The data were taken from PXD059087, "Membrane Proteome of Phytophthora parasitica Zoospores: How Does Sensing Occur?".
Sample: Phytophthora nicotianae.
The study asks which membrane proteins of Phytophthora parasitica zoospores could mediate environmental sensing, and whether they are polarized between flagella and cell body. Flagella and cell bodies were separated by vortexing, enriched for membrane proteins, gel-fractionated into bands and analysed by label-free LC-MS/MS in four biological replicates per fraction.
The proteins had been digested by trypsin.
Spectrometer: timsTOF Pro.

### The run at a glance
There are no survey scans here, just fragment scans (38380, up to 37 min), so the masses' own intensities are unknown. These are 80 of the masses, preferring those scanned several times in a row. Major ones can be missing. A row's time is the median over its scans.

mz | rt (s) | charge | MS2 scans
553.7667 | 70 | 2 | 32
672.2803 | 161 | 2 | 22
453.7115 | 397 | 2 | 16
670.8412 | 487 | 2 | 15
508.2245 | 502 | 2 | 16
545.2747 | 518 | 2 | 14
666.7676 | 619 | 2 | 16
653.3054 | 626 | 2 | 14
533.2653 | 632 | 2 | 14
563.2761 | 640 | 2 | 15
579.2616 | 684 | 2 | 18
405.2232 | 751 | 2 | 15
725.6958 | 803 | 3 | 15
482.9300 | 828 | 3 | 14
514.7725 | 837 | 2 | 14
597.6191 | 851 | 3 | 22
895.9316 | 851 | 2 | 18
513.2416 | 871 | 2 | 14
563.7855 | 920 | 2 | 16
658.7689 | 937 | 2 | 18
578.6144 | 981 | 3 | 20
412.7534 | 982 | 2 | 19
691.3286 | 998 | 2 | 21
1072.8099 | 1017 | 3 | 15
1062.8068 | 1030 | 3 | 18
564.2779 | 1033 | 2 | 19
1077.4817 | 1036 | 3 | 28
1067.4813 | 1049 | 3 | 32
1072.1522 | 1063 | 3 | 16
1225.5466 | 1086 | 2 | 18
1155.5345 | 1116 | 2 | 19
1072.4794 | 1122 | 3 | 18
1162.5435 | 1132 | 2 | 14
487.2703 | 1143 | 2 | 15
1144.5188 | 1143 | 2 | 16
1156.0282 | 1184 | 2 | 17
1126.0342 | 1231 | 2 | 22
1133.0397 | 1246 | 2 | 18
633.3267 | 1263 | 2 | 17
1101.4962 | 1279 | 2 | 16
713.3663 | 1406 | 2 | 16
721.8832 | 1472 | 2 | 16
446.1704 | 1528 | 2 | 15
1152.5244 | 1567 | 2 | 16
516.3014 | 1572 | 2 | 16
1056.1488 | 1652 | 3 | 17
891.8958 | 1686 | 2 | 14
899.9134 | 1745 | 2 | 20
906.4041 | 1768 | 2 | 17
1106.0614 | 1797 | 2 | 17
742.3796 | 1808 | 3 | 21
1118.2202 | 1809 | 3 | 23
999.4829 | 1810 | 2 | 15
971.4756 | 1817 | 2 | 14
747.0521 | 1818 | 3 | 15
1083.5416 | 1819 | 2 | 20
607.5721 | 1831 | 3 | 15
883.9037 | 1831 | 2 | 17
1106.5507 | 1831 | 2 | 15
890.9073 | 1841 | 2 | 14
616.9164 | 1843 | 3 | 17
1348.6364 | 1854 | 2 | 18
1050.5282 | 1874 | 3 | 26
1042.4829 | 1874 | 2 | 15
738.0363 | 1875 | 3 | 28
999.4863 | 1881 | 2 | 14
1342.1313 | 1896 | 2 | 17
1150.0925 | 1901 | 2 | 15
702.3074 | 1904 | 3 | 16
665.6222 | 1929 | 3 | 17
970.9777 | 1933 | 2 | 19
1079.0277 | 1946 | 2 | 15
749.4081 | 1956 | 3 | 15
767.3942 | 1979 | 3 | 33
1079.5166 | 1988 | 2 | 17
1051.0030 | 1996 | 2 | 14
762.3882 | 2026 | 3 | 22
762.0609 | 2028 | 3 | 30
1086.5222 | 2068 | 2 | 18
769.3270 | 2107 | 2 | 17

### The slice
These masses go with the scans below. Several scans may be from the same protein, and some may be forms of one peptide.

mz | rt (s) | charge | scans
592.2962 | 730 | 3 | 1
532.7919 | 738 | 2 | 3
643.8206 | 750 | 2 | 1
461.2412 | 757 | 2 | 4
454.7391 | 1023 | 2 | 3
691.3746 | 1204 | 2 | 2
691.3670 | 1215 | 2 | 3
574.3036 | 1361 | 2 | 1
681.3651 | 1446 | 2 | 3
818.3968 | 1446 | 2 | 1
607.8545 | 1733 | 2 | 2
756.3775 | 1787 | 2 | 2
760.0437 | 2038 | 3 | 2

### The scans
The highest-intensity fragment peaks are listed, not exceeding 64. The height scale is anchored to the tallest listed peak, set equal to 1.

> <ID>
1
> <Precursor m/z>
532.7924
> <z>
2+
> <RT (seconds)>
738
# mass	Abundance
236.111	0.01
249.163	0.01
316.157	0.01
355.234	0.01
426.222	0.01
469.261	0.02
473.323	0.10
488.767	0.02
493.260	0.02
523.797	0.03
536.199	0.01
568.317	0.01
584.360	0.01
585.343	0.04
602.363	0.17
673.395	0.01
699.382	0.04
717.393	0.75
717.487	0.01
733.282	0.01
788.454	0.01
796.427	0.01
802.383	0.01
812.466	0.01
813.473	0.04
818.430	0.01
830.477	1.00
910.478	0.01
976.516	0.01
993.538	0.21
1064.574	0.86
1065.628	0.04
Annotated peaks: 473.323: y4; 602.363: y5 +E; 717.393: y6 +D; 830.477: y7 +L; 993.538: y8 +Y; 584.360: y5-H2O; 585.343: y5-NH3; 699.382: y6-H2O; 812.466: y7-H2O; 976.516: y8-NH3; 488.767: y8-NH3^2+; 1064.574: precursor
Likeliest peptide: AYLDEGLKR
Probability: 99%

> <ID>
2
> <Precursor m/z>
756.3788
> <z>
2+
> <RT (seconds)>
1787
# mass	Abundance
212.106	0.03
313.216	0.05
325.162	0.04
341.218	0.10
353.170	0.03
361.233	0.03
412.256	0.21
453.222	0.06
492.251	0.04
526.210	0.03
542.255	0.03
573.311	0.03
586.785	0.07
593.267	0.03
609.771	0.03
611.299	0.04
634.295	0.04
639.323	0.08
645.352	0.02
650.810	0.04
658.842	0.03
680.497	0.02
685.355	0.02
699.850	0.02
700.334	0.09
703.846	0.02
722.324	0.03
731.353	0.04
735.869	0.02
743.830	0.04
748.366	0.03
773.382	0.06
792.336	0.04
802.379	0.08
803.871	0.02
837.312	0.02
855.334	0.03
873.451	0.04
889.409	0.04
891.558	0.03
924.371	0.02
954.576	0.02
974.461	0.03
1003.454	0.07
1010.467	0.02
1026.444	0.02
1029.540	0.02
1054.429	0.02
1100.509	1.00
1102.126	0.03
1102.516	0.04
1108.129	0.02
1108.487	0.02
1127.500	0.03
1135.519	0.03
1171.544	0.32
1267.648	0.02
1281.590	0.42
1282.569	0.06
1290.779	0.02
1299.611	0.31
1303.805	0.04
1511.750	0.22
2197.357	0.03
Annotated peaks: 492.251: y4; 639.323: y5 +F; 802.379: y6 +Y; 889.409: y7 +S; 1003.454: y8 +N; 1100.509: y9 +P; 1171.544: y10 +A; 1299.611: y11 +Q; 699.850: y12^2+ +V; 341.218: b3 +LVQ; 412.256: b4 +A; 873.451: b8; 542.255: y9-NH3^2+; 1281.590: y11-H2O; 1282.569: y11-NH3; 1511.750: precursor
Likeliest peptide: LVQAPNSYFMDVK
Probability: 99%

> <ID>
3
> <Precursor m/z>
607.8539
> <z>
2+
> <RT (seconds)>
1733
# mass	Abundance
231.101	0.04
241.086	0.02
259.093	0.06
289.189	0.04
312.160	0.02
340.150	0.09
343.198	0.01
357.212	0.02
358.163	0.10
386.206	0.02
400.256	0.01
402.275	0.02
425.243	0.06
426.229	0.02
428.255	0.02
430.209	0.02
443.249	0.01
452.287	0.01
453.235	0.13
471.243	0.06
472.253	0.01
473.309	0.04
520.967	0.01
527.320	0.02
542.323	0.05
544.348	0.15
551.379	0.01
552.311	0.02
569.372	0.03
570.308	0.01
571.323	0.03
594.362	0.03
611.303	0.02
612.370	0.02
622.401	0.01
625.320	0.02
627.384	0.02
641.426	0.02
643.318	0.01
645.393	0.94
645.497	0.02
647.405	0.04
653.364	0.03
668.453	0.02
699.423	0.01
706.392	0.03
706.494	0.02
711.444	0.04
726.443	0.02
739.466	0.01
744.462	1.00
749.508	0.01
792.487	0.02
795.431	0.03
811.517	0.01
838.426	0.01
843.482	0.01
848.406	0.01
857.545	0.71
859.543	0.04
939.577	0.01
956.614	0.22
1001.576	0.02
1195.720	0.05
Annotated peaks: 289.189: y3 +AAK; 402.275: y4 +L; 473.309: y5 +A; 544.348: y6 +A; 645.393: y7 +T; 744.462: y8 +V; 857.545: y9 +L; 956.614: y10 +V; 259.093: b2 +EE; 358.163: b3 +V; 471.243: b4 +L; 570.308: b5 +V; 527.320: y6-NH3; 627.384: y7-H2O; 726.443: y8-H2O; 939.577: y10-NH3; 241.086: b2-H2O; 340.150: b3-H2O; 453.235: b4-H2O; 552.311: b5-H2O; 795.431: b8-H2O; 231.101: a2; 443.249: a4; 542.323: a5; 343.198: int. VTAA; 357.212: int. TAAL
Likeliest peptide: EEVLVTAALAAK
Probability: 99%

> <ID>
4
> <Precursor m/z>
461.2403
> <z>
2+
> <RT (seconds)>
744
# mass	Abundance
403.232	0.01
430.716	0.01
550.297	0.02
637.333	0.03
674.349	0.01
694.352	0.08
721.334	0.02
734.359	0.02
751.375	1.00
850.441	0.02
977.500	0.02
Annotated peaks: 403.232: y3 +VER; 550.297: y4 +F; 637.333: y5 +S; 694.352: y6 +G; 751.375: y7 +G; 850.441: y8 +V; 734.359: y7-NH3
Likeliest peptide: AVGGSFVER
Probability: 99%

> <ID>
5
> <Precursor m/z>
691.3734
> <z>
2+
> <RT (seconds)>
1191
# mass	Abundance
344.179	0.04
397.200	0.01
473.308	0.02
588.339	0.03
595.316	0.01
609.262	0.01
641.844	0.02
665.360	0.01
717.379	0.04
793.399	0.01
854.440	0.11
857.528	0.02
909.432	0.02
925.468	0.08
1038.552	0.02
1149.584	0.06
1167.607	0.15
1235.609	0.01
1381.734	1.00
Annotated peaks: 473.308: y5; 588.339: y6 +N(deam); 717.379: y7 +E; 854.440: y8 +H; 925.468: y9 +A; 1038.552: y10 +L; 1167.607: y11 +E; 344.179: b3 +TIE; 665.360: b6 +LAH; 909.432: b8 +EN(deam); 1235.609: b12; 1149.584: y11-H2O; 1381.734: precursor
Likeliest peptide: TIELAHEN(deam)GIGVK
Probability: 99%

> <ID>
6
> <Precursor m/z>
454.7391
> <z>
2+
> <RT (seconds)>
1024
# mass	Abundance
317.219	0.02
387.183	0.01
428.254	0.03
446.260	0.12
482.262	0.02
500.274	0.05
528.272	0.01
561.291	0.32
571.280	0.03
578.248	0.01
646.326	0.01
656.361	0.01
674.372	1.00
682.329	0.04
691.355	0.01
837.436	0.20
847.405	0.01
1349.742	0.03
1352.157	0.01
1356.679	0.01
Compared with scan 1, the neutral mass is about 156.11 Da lighter. Moved by the same mass: that scan's y4 to 317.219 (y3 here), y5 to 446.260 (y4 here), y6 to 561.291 (y5 here), y7 to 674.372 (y6 here), y8 to 837.436 (y7 here).
Annotated peaks: 317.219: y3 +GLK; 446.260: y4 +E; 561.291: y5 +D; 674.372: y6 +L; 837.436: y7 +Y; 428.254: y4-H2O; 656.361: y6-H2O
Likeliest peptide: AYLDEGLK
Probability: 99%

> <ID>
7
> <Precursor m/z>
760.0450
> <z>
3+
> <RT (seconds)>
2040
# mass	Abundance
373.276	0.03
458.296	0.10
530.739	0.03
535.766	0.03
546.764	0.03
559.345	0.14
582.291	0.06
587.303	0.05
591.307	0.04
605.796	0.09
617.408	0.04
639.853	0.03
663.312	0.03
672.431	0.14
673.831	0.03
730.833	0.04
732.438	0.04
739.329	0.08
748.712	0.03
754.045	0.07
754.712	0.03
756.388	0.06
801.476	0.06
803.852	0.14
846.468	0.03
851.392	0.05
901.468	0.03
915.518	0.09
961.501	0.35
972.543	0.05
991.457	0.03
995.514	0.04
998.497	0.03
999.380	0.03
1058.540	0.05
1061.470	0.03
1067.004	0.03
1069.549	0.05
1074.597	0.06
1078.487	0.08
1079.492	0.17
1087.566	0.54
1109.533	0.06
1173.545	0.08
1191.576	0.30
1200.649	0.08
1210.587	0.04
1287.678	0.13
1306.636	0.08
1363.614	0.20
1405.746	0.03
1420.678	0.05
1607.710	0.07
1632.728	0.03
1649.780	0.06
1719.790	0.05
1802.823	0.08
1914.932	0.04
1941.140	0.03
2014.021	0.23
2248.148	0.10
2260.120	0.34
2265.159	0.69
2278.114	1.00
Annotated peaks: 458.296: y4; 559.345: y5 +T; 672.431: y6 +L; 801.476: y7 +E; 915.518: y8 +N; 972.543: y9 +G; 1087.566: y10 +N(deam); 1200.649: y11 +I; 1287.678: y12 +S; 1914.932: y17; 2014.021: y18 +V; 991.457: b8; 1078.487: b9 +S; 1191.576: b10 +I; 1363.614: b12 +N(deam)G; 739.329: b13^2+ +N; 803.852: b14^2+ +E; 1719.790: b15 +L; 1069.549: y10-H2O; 535.766: y10-NH3^2+; 998.497: y18-H2O^2+; 530.739: b9-H2O^2+; 1173.545: b10-H2O; 730.833: b13-NH3^2+; 851.392: b15-H2O^2+; 1802.823: b16-H2O; 754.045: precursor-H2O^3+
Likeliest peptide: YTVLDHDFSIN(deam)GNELTPTLK
Probability: 99%

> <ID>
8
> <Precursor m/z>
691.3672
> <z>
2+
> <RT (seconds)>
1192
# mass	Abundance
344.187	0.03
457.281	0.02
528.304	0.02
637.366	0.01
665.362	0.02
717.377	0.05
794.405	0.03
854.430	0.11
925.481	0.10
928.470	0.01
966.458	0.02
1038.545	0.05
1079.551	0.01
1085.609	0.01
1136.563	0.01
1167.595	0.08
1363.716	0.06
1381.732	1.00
The same precursor as scan 5 and at about the same time. Shared peaks include scan 5's b3, b6, y7, y8, y9, y10 and y11.
Annotated peaks: 717.377: y7; 854.430: y8 +H; 925.481: y9 +A; 1038.545: y10 +L; 1167.595: y11 +E; 344.187: b3 +TIE; 528.304: b5 +LA; 665.362: b6 +H; 794.405: b7 +E; 966.458: b9 +N(deam)G; 1079.551: b10 +I; 1136.563: b11 +G; 637.366: a6; 1381.732: precursor
Likeliest peptide: TIELAHEN(deam)GIGVK
Probability: 95%

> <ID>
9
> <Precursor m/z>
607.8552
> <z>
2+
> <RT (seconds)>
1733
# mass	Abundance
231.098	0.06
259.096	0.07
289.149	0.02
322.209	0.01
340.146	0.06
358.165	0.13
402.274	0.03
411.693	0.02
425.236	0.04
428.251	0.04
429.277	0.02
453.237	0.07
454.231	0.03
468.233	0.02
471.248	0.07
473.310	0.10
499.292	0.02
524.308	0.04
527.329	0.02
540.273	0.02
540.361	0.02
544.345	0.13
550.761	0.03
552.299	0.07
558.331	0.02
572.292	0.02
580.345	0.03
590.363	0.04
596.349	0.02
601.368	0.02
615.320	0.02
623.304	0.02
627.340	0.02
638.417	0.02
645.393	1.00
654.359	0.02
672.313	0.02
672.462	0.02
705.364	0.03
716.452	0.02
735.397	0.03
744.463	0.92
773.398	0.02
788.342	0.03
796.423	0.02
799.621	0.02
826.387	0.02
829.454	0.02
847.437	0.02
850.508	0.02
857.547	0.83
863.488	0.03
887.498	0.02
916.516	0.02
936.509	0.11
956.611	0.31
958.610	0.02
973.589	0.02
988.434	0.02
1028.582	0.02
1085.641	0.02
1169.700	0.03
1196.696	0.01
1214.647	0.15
Same precursor as scan 3 and at about the same time. Recurring here: that scan's b4, y4, y5, y6, y7, y8, y9 and y10.
Annotated peaks: 402.274: y4; 473.310: y5 +A; 544.345: y6 +A; 645.393: y7 +T; 744.463: y8 +V; 857.547: y9 +L; 429.277: y9^2+; 956.611: y10 +V; 1085.641: y11 +E; 259.096: b2 +EE; 358.165: b3 +V; 471.248: b4 +L; 527.329: y6-NH3; 340.146: b3-H2O; 453.237: b4-H2O; 552.299: b5-H2O; 231.098: a2
Likeliest peptide: EEVLVTAALAAK
Probability: 99%

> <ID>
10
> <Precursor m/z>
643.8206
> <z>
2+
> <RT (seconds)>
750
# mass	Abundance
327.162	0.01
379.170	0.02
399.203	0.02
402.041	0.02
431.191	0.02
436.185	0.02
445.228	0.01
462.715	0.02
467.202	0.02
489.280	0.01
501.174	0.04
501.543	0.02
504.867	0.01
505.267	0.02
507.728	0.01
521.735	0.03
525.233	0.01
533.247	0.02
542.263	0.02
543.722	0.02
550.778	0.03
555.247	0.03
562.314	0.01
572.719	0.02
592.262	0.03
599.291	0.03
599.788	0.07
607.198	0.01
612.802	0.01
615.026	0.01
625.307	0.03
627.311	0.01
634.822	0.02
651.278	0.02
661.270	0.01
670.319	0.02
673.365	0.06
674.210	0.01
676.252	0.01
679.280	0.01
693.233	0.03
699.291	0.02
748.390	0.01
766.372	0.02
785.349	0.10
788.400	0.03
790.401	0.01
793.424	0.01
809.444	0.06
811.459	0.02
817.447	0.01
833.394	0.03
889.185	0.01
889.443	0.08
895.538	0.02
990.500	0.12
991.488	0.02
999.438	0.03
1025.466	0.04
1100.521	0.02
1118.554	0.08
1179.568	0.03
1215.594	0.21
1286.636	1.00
Annotated peaks: 673.365: y6; 788.400: y7 +D; 889.443: y8 +T; 445.228: y8^2+; 990.500: y9 +T; 1118.554: y10 +Q; 1215.594: y11 +P; 785.349: b8; 1100.521: y10-H2O; 550.778: y10-H2O^2+; 599.291: y11-H2O^2+; 599.788: y11-NH3^2+; 634.822: precursor-H2O^2+
Likeliest peptide: APQTTDGNVLDR
Probability: 99%

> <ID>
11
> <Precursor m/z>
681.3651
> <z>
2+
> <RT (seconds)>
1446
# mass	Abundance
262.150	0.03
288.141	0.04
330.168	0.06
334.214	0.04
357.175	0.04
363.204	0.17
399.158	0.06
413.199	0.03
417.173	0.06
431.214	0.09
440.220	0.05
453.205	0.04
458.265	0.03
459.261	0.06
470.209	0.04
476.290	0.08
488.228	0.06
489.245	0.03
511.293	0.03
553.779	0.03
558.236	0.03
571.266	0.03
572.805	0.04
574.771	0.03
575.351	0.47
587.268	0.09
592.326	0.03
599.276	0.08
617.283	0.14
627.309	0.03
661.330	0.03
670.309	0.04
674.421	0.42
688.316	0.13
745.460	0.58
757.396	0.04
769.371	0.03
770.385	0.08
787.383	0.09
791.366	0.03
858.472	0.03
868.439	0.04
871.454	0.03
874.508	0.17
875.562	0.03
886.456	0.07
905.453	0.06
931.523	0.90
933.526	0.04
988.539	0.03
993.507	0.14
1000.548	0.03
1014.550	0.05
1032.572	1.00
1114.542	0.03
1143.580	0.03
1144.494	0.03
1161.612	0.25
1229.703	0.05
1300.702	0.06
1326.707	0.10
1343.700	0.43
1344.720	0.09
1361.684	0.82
Annotated peaks: 262.150: y2 +SR; 363.204: y3 +T; 476.290: y4 +L; 575.351: y5 +V; 674.421: y6 +V; 745.460: y7 +A; 874.508: y8 +E; 931.523: y9 +G; 1032.572: y10 +T; 1161.612: y11 +E; 330.168: b3 +SLE; 431.214: b4 +T; 488.228: b5 +G; 617.283: b6 +E; 688.316: b7 +A; 787.383: b8 +V; 886.456: b9 +V; 458.265: y4-H2O; 459.261: y4-NH3; 1014.550: y10-H2O; 572.805: y11-NH3^2+; 413.199: b4-H2O; 599.276: b6-H2O; 670.309: b7-H2O; 769.371: b8-H2O; 868.439: b9-H2O; 357.175: int. GEAV
Likeliest peptide: SLETGEAVVLTSR
Probability: 99%

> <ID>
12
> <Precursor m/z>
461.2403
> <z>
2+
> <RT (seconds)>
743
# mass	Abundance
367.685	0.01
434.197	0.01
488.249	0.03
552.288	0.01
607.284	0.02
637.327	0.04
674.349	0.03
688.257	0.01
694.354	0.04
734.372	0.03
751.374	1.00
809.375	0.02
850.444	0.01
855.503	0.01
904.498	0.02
Same precursor as scan 4 and at about the same time. Shared peaks include scan 4's y5, y6, y7 and y8.
Annotated peaks: 637.327: y5; 694.354: y6 +G; 751.374: y7 +G; 850.444: y8 +V
Likeliest peptide: AVGGSFVER
Probability: 99%

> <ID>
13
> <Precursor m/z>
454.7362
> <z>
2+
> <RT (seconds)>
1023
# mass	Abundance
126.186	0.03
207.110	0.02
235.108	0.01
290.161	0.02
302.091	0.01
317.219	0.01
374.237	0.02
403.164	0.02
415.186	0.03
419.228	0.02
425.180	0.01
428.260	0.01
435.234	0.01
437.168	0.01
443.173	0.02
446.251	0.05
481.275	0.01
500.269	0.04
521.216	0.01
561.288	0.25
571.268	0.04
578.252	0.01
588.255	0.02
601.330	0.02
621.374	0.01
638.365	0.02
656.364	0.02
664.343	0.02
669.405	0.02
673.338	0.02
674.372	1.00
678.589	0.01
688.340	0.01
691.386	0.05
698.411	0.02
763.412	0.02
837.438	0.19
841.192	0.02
The same precursor as scan 6 and at about the same time. Recurring here: that scan's y3, y5, y6 and y7.
Annotated peaks: 317.219: y3 +GLK; 561.288: y5 +DE; 674.372: y6 +L; 837.438: y7 +Y; 235.108: b2 +AY; 656.364: y6-H2O; 207.110: a2; 415.186: int. LDEG
Likeliest peptide: AYLDEGLK
Probability: 90%

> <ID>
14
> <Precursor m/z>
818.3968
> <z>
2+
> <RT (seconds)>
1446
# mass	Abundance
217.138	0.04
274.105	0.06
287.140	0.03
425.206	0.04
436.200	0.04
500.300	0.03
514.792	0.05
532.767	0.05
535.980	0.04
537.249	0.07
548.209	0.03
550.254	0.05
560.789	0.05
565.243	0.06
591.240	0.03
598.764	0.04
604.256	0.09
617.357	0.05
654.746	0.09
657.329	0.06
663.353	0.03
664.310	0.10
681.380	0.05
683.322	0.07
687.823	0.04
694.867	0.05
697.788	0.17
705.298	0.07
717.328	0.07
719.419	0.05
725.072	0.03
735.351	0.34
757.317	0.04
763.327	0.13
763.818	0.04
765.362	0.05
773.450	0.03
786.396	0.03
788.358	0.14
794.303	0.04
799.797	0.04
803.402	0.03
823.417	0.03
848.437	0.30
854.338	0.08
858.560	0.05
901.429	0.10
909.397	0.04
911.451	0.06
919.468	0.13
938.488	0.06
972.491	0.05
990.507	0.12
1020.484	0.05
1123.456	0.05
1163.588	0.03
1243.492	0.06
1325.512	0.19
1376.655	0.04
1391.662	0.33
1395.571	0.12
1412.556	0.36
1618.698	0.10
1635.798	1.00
Annotated peaks: 436.200: y3 +TC(cam)R; 565.243: y4 +E; 664.310: y5 +V; 735.351: y6 +A; 848.437: y7 +I; 919.468: y8 +A; 990.507: y9 +A; 1391.662: y13; 717.328: b7; 788.358: b8 +A; 972.491: b10 +IA; 548.209: y4-NH3; 687.823: y13-NH3^2+; 217.138: a2; 1635.798: precursor; 274.105: int. TGD
Likeliest peptide: MITGDQAAIAVETC(cam)R
Probability: 99%

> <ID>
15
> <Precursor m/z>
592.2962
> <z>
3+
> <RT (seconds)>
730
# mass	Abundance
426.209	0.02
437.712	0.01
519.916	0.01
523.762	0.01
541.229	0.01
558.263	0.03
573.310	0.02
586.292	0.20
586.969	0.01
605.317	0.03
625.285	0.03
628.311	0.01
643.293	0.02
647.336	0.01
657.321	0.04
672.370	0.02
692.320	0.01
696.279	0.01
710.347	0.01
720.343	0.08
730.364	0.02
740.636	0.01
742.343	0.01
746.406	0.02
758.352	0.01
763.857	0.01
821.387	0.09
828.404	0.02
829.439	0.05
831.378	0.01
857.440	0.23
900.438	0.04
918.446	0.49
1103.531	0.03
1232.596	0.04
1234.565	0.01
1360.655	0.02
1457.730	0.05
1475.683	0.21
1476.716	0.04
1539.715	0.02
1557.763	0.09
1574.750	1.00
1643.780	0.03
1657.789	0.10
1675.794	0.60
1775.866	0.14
Annotated peaks: 605.317: y5; 720.343: y6 +D; 821.387: y7 +T; 918.446: y8 +P; 523.762: y9^2+ +Q; 1103.531: y10 +G; 1360.655: y12 +KE; 1475.683: y13 +D; 1574.750: y14 +V; 1675.794: y15 +T; 857.440: b8; 900.438: y8-H2O; 1657.789: y15-H2O; 829.439: a8; 586.292: precursor-H2O^3+; 643.293: int. PTDTLD
Likeliest peptide: VTVDKEGQPTDTLDEK
Probability: 99%

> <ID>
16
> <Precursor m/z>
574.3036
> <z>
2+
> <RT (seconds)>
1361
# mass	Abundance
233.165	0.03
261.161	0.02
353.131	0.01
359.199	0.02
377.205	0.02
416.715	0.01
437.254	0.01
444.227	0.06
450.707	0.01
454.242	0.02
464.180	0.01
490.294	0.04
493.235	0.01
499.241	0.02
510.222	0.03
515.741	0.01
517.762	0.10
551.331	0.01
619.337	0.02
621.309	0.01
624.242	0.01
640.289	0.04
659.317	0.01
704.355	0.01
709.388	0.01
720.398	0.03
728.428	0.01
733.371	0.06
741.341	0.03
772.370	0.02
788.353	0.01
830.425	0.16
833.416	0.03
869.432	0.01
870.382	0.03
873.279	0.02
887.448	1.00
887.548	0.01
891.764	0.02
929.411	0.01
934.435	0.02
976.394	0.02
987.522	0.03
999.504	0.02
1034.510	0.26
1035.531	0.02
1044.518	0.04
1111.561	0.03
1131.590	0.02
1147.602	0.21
Annotated peaks: 377.205: y3 +ETK; 490.294: y4 +L; 619.337: y5 +E; 733.371: y6 +N; 830.425: y7 +P; 887.448: y8 +G; 444.227: y8^2+; 1034.510: y9 +F; 517.762: y9^2+; 261.161: b2 +IF; 359.199: y3-H2O; 869.432: y8-H2O; 233.165: a2; 1147.602: precursor
Likeliest peptide: IFGPNELETK
Probability: 99%

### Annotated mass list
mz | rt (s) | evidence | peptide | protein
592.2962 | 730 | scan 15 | VTVDKEGQPTDTLDEK | Long-chain-fatty-acid--CoA ligase ACSBG2 (W2M584)
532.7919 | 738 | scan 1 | AYLDEGLKR | Long-chain-fatty-acid--CoA ligase ACSBG2 (W2M584)
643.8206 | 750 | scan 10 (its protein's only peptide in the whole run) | APQTTDGNVLDR | Fibronectin type-III domain-containing protein (W2HCQ7) (rests on one peptide)
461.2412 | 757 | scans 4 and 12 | AVGGSFVER | Plasma membrane ATPase (W2LPP5)
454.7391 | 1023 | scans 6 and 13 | AYLDEGLK | Long-chain-fatty-acid--CoA ligase ACSBG2 (W2M584)
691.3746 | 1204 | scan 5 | TIELAHEN(deam)GIGVK | Plasma membrane ATPase (W2LPP5)
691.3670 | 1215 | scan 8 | TIELAHEN(deam)GIGVK | Plasma membrane ATPase (W2LPP5)
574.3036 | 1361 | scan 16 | IFGPNELETK | Plasma membrane ATPase (W2LPP5)
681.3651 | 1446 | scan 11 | SLETGEAVVLTSR | Uncharacterized protein (A0A0W8BV22)
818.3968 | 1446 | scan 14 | MITGDQAAIAVETC(cam)R | Plasma membrane ATPase (W2LPP5)
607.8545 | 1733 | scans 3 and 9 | EEVLVTAALAAK | Plasma membrane ATPase (W2LPP5)
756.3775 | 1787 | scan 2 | LVQAPNSYFMDVK | 40S ribosomal protein S27 (W2JF57)
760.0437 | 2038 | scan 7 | YTVLDHDFSIN(deam)GNELTPTLK | Long-chain-fatty-acid--CoA ligase ACSBG2 (W2M584)

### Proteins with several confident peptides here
- Scans 1, 6, 7, 13 and 15: 4 peptides of Long-chain-fatty-acid--CoA ligase ACSBG2 (AM587_10016244, W2M584). These scans cover residues 544-559, 585-593 and 608-627 of its 646 residues.
- Scans 3, 4, 5, 8, 9, 12, 14 and 16: 5 peptides of Plasma membrane ATPase (L917_03769, W2LPP5). These scans cover residues 53-62, 356-367, 491-518 and 923-931 of its 965 residues.